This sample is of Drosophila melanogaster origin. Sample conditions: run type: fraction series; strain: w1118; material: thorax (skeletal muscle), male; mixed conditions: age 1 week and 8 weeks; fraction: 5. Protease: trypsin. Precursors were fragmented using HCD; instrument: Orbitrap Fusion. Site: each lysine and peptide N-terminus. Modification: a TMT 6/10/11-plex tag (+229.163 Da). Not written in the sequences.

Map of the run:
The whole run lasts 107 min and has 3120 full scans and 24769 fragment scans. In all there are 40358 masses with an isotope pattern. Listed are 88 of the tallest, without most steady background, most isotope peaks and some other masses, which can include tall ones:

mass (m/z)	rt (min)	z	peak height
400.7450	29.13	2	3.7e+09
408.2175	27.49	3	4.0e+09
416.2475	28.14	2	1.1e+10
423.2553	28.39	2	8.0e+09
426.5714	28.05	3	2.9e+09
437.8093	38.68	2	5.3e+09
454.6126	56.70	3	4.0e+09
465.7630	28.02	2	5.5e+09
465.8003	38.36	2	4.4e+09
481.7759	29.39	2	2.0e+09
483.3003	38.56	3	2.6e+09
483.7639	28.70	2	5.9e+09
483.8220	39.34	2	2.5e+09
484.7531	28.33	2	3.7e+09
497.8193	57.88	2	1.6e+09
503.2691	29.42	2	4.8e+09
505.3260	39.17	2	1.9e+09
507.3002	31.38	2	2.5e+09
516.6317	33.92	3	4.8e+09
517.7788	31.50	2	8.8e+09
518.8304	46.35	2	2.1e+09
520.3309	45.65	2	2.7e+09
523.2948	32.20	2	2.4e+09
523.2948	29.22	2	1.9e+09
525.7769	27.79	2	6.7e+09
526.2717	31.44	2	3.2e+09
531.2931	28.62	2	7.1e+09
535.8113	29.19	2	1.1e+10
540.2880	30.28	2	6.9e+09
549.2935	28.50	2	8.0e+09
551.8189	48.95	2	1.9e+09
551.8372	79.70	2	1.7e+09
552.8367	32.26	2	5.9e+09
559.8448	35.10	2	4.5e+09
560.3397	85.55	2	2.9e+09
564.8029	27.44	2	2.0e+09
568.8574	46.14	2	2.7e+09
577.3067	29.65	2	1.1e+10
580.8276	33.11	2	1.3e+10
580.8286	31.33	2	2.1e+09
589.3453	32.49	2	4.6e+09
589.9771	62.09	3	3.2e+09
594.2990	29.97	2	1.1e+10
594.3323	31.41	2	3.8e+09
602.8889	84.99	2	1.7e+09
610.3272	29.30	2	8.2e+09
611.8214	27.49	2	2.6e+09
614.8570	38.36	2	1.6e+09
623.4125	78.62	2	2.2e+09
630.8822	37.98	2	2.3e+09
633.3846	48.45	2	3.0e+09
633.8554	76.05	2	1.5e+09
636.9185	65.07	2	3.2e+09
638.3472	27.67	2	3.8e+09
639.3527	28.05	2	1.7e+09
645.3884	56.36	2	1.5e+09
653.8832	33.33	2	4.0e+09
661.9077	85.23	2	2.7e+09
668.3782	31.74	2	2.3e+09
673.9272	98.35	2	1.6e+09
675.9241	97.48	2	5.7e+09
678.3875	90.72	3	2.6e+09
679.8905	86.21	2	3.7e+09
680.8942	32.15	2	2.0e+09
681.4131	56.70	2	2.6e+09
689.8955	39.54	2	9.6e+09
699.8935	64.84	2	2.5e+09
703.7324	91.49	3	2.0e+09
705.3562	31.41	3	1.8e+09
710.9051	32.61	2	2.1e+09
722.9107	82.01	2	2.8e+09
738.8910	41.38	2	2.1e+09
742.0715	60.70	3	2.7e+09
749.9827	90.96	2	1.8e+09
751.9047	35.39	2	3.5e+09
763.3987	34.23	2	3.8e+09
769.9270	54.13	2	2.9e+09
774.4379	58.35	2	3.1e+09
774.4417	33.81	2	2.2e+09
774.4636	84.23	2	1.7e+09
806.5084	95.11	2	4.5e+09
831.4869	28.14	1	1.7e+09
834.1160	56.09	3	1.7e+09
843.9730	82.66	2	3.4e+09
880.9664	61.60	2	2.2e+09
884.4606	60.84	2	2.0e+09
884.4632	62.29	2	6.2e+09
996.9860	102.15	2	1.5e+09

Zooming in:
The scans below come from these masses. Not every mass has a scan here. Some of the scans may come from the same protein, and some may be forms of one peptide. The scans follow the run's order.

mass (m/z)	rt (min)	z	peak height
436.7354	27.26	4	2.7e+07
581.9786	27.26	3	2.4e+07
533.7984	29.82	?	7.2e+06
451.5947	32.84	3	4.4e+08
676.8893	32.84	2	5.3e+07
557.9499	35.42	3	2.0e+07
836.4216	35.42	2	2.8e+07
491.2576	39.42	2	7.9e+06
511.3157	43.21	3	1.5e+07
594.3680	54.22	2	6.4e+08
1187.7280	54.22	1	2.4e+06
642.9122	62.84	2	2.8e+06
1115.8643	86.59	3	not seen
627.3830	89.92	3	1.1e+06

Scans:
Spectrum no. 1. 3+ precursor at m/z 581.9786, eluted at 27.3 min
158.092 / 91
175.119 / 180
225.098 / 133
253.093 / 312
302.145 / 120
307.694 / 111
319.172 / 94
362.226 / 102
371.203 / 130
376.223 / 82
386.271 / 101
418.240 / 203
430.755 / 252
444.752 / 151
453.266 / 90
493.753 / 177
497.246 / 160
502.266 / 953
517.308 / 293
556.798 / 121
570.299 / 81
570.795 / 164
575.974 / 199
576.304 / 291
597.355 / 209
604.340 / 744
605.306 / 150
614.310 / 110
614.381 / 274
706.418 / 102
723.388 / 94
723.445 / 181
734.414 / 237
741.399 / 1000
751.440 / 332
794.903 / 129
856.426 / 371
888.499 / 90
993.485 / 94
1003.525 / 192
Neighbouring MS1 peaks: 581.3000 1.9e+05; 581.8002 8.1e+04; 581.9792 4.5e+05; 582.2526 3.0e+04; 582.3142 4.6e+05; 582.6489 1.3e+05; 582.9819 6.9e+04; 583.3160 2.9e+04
Peptide call: RVEHHDHSVVSGR, high
What each peak is: y7 at 741.399, b6++ at 502.266, y6 at 604.340, y8 at 856.426, b4 at 751.440, internal HD at 253.093, y5 at 517.308, parent-NH3+++ at 576.304, b3 at 614.381, b4-NH3 at 734.414, b3-NH3 at 597.355, y4 at 418.240, parent-H2O+++ at 575.974, b6 at 1003.525, a4 at 723.445, y1 at 175.119, b6-NH3++ at 493.753, b7++ at 570.795, y9++ at 497.246, b5++ at 444.752, b8-H2O++ at 605.306, internal HS at 225.098, y7++ at 371.203, y3-NH3 at 302.145, b3++ at 307.694, b8++ at 614.310, b1 at 386.271, y3 at 319.172, y9 at 993.485, y7-H2O at 723.388, y1-NH3 at 158.092, b5 at 888.499, b4++ at 376.223

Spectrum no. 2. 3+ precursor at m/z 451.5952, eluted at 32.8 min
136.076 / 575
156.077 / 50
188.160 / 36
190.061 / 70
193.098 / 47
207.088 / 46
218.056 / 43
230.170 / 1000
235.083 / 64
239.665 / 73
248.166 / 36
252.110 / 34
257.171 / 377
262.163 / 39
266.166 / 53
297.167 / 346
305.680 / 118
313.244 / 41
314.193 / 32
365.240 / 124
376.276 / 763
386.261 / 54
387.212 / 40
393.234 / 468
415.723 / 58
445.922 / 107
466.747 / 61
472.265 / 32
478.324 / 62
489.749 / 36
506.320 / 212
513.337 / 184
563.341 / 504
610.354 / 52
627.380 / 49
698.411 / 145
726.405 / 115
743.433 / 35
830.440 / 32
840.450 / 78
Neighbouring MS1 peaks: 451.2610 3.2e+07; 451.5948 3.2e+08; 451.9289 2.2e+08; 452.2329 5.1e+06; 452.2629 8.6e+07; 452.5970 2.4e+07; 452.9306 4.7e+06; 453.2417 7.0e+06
Peptide call: YIGYNHK, high
What each peak is: intact tag at 230.170, y1 at 376.276, Y immonium at 136.076, b3 at 563.341, b1 at 393.234, y2++ at 257.171, b2 at 506.320, y2 at 513.337, a4 at 698.411, a1 at 365.240, y3-NH3++ at 305.680, b4 at 726.405, parent-NH3+++ at 445.922, b5 at 840.450, a2 at 478.324, y5-NH3++ at 415.723, y3-NH3 at 610.354, y3 at 627.380, y4-NH3++ at 387.212, internal NH at 252.110, y5-NH3 at 830.440, y6-NH3++ at 472.265, y3++ at 314.193

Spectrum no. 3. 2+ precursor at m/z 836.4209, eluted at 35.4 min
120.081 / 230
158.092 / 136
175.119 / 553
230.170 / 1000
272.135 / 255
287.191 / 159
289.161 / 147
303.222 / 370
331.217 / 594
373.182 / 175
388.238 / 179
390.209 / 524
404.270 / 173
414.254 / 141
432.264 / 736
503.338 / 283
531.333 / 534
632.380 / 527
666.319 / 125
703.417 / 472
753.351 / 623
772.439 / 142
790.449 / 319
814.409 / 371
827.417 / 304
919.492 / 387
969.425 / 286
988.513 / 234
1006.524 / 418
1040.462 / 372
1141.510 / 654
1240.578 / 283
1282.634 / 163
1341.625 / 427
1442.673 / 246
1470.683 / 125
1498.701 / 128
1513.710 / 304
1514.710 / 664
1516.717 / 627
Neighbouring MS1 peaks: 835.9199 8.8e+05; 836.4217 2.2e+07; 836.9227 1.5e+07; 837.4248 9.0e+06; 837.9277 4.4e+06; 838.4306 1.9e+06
Peptide call: TTVTASESFETNR, high
What each peak is: intact tag at 230.170, b2 at 432.264, y10 at 1141.510, y6 at 753.351, b1 at 331.217, y1 at 175.119, b3 at 531.333, b4 at 632.380, y3 at 390.209, b5 at 703.417, y12 at 1341.625, b8 at 1006.524, b7 at 919.492, y9 at 1040.462, a1 at 303.222, b6 at 790.449, parent-H2O++ at 827.417, y8 at 969.425, y11 at 1240.578, a3 at 503.338, y2-NH3 at 272.135, b8-H2O at 988.513, F immonium at 120.081, y3-NH3 at 373.182, a2 at 404.270, b10 at 1282.634, y2 at 289.161, b6-H2O at 772.439, b2-H2O at 414.254, y1-NH3 at 158.092, y5 at 666.319

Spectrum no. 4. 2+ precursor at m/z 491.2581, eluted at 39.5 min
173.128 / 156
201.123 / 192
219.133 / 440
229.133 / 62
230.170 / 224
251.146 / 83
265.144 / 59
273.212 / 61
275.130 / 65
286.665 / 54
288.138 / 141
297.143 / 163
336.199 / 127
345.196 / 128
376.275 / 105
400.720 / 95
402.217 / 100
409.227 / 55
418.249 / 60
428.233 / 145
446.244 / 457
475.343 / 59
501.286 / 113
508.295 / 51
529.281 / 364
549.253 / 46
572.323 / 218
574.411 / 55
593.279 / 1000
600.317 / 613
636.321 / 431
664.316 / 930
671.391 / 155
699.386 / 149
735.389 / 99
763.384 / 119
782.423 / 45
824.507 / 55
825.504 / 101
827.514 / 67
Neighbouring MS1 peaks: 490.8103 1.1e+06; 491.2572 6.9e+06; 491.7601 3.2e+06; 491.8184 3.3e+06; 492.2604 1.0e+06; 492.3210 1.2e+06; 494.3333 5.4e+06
Peptide call: DTM(ox)AVTV, medium
What each peak is: b3 at 593.279, b4 at 664.316, b4-CH4SO at 600.317, b2 at 446.244, y2 at 219.133, a4 at 636.321, b3-CH4SO at 529.281, intact tag at 230.170, y2-H2O at 201.123, b5-CH4SO at 699.386, b2-H2O at 428.233, b1 at 345.196, b5 at 763.384, a5 at 735.389, a2 at 418.249

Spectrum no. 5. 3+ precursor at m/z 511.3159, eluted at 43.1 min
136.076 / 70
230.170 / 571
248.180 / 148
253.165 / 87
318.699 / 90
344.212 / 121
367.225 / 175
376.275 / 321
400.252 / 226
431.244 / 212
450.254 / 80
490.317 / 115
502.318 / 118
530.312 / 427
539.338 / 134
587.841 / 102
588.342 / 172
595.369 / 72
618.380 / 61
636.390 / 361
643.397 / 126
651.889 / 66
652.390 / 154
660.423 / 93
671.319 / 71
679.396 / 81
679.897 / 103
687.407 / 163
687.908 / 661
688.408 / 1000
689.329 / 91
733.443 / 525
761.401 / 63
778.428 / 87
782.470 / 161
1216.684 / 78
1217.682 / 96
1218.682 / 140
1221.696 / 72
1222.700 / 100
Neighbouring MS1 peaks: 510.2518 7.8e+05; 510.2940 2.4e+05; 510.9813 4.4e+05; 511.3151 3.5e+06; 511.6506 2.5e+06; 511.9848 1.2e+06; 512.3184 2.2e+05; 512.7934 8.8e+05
Peptide call: NSVIRPPYK, high
What each peak is: intact tag at 230.170, y4 at 733.443, b3 at 530.312, y3 at 636.390, y1 at 376.275, b5++ at 400.252, b2 at 431.244, y4++ at 367.225, b5-NH3 at 782.470, y2 at 539.338, b4 at 643.397, b1 at 344.212, a3 at 502.318, y3++ at 318.699, Y immonium at 136.076, y3-H2O at 618.380

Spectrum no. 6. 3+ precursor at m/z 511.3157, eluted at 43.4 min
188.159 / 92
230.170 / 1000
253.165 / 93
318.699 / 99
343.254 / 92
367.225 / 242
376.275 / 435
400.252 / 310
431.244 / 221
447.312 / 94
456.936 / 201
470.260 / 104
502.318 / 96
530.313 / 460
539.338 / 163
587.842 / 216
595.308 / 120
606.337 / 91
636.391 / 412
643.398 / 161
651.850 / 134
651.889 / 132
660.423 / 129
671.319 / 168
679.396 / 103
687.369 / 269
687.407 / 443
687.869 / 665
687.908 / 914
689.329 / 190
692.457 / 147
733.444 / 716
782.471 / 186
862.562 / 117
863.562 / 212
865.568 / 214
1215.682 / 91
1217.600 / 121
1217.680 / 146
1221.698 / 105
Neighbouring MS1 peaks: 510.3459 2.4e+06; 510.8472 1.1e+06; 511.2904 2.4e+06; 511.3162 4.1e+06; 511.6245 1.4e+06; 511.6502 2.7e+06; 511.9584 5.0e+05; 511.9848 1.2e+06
Same precursor as scan 5 and at about the same time. Recurring here: that scan's b4, b5++, y1, y2, y3, y3++, y4 and y4++.
Peptide call: NSVIRPPYK, high
What each peak is: intact tag at 230.170, y4 at 733.444, b3 at 530.313, y1 at 376.275, y3 at 636.391, b5++ at 400.252, y4++ at 367.225, b2 at 431.244, b5-NH3 at 782.471, y2 at 539.338, b4 at 643.398, y3++ at 318.699, a3 at 502.318

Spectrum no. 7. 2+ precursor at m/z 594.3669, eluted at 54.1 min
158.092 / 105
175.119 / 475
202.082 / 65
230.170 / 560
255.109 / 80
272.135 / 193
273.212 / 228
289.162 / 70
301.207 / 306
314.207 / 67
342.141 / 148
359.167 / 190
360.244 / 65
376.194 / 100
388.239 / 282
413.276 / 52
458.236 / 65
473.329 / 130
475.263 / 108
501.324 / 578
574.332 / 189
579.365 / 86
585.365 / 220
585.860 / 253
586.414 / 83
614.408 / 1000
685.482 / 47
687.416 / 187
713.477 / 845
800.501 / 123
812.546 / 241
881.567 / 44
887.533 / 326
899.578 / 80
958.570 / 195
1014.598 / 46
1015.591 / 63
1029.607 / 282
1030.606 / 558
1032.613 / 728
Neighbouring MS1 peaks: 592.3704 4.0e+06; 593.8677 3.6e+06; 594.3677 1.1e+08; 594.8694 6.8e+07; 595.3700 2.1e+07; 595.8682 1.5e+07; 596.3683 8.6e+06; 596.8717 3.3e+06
Peptide call: ASLIVVSNR, high
What each peak is: b4 at 614.408, b5 at 713.477, b3 at 501.324, intact tag at 230.170, y1 at 175.119, y8 at 887.533, b1 at 301.207, b2 at 388.239, parent-NH3++ at 585.860, b6 at 812.546, a1 at 273.212, parent-H2O++ at 585.365, y2-NH3 at 272.135, y3-NH3 at 359.167, y5 at 574.332, y6 at 687.416, a3 at 473.329, y7 at 800.501, y4 at 475.263, y1-NH3 at 158.092, y3 at 376.194, a4 at 586.414, b7 at 899.578, y2 at 289.162, internal SLI at 314.207, y4-NH3 at 458.236, a2 at 360.244, internal SN at 202.082, internal SLIV at 413.276, a5 at 685.482, b7-H2O at 881.567

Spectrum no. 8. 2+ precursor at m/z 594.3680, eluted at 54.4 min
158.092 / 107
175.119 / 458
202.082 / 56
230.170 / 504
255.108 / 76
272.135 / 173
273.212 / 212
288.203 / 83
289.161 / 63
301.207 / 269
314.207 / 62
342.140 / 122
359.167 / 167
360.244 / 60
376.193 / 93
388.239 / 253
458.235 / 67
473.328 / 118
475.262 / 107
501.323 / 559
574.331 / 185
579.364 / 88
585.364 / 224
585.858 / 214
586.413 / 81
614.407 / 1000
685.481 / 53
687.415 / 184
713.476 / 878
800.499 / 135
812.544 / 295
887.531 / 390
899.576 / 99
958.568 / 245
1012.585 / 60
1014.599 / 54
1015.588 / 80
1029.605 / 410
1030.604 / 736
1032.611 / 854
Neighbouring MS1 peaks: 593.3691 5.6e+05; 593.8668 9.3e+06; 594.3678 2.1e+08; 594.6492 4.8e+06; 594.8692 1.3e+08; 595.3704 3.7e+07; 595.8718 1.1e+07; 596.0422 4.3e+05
The same precursor as scan 7 and at about the same time. The peaks in common include that scan's y1, y2, y3, y4, y5, y6, y7 and y8.
Peptide call: ASLIVVSNR, high
What each peak is: b4 at 614.407, b5 at 713.476, b3 at 501.323, intact tag at 230.170, y1 at 175.119, y8 at 887.531, b6 at 812.544, b1 at 301.207, b2 at 388.239, parent-H2O++ at 585.364, parent-NH3++ at 585.858, a1 at 273.212, y5 at 574.331, y6 at 687.415, y2-NH3 at 272.135, y3-NH3 at 359.167, y7 at 800.499, a3 at 473.328, y4 at 475.262, y1-NH3 at 158.092, b7 at 899.576, y3 at 376.193, a4 at 586.413, y4-NH3 at 458.235, y2 at 289.161, internal SLI at 314.207, a2 at 360.244, internal SN at 202.082, a5 at 685.481

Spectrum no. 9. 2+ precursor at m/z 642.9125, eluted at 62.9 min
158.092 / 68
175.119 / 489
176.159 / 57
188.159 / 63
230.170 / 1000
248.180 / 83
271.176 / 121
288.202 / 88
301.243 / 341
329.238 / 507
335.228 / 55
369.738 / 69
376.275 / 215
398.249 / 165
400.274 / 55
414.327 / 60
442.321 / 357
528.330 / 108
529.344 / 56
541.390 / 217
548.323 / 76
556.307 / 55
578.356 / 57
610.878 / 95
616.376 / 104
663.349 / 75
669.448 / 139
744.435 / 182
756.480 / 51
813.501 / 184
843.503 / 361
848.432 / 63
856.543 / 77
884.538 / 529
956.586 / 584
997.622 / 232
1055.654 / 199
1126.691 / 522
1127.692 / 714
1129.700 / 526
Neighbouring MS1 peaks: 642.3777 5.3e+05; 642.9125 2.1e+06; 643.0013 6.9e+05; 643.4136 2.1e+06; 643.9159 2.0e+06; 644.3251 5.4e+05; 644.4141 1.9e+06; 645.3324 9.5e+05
Peptide call: VIVQSGAIIR, high
What each peak is: intact tag at 230.170, y9 at 956.586, b7 at 884.538, b1 at 329.238, y1 at 175.119, y8 at 843.503, b2 at 442.321, a1 at 301.243, b8 at 997.622, b3 at 541.390, b6 at 813.501, y7 at 744.435, b4 at 669.448, y2-NH3 at 271.176, y6 at 616.376, y2 at 288.202, a7 at 856.543, y1-NH3 at 158.092, a2 at 414.327, y5 at 529.344, b5 at 756.480

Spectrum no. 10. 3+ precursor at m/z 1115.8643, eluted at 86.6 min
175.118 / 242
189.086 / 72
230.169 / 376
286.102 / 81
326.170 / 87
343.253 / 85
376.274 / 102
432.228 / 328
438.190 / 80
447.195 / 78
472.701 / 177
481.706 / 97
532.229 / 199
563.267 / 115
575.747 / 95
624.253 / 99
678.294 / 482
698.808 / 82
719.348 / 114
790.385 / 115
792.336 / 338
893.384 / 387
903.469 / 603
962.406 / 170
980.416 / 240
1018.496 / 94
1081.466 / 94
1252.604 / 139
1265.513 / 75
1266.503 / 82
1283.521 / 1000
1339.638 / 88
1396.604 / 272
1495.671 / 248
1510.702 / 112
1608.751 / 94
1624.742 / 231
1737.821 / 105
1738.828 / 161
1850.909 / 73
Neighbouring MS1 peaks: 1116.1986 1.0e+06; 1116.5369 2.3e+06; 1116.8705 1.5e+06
Peptide call: SDMDNTSTSDIVIINGNSHPDLANMVAER, high
What each peak is: b10 at 1283.521, y8 at 903.469, b4 at 678.294, b6 at 893.384, intact tag at 230.169, b5 at 792.336, b2 at 432.228, b11 at 1396.604, b12 at 1495.671, y1 at 175.118, b7 at 980.416, y15 at 1624.742, b7-H2O at 962.406, y16 isotope at 1738.828, y11 at 1252.604, b3 at 563.267, y7 at 790.385, y6 at 719.348, y14 at 1510.702, y16 at 1737.821, y9 at 1018.496, b8 at 1081.466, b13 at 1608.751, y12 at 1339.638, internal PDL at 326.170, b10-NH3 at 1266.503, b10-H2O at 1265.513, y17 at 1850.909, internal TS at 189.086

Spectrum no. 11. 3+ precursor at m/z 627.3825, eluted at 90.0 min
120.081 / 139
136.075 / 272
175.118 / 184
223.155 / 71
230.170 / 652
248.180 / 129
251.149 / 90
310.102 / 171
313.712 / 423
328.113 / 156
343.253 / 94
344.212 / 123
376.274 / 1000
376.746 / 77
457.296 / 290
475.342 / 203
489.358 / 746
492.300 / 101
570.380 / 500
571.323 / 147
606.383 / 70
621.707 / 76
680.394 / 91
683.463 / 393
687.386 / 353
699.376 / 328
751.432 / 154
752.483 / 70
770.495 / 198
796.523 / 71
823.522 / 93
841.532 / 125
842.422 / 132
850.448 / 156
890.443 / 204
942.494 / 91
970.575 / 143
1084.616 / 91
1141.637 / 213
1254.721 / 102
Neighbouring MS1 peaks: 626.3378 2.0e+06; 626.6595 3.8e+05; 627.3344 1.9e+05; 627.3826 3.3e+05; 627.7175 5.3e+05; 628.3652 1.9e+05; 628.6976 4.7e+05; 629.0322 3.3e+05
Peptide call: NILISAENGIHLK, high
What each peak is: y1 at 376.274, y2 at 489.358, intact tag at 230.170, b3 at 570.380, y3++ at 313.712, b4 at 683.463, b11-H2O++ at 687.386, b2 at 457.296, b9 at 1141.637, b5 at 770.495, b7 at 970.575, b6 at 841.532, b1 at 344.212, b10 at 1254.721, b6-H2O at 823.522, b8 at 1084.616, internal IH at 251.149, parent-NH3+++ at 621.707, y5 at 796.523, internal IH-CO at 223.155, b5-H2O at 752.483

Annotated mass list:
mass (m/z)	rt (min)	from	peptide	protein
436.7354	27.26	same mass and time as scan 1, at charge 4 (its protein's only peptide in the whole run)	RVEHHDHSVVSGR	AIF (rests on one peptide)
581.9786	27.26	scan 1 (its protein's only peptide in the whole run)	RVEHHDHSVVSGR	AIF (rests on one peptide)
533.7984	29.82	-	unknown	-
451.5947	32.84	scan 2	YIGYNHK	Tps1
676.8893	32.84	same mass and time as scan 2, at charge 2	YIGYNHK	Tps1
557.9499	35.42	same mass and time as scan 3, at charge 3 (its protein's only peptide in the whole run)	TTVTASESFETNR	Mvd (rests on one peptide)
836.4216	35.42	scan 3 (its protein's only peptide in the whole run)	TTVTASESFETNR	Mvd (rests on one peptide)
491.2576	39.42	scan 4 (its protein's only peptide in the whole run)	DTM(ox)AVTV (uncertain)	VhaM9.7-b, if the peptide is right (rests on one peptide)
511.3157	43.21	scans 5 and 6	NSVIRPPYK	DCTN5-p25
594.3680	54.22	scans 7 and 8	ASLIVVSNR	Tps1
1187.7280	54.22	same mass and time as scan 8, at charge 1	ASLIVVSNR	Tps1
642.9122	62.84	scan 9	VIVQSGAIIR	DCTN5-p25
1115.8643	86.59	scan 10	SDMDNTSTSDIVIINGNSHPDLANMVAER	GH23275p (Q9VA53)
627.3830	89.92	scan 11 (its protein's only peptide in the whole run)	NILISAENGIHLK	Cyp6a17 (rests on one peptide)

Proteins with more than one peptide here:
- Scans 2, 7 and 8: 2 peptides of BcDNA.GH08860 (Tps1, Q9Y119). These scans cover residues 18-26 and 524-530 of its 809 residues.
- Scans 5, 6 and 9: 2 peptides of Dynactin subunit 5 (DCTN5-p25, Q9VJQ6). These scans cover residues 40-49 and 66-74 of its 189 residues.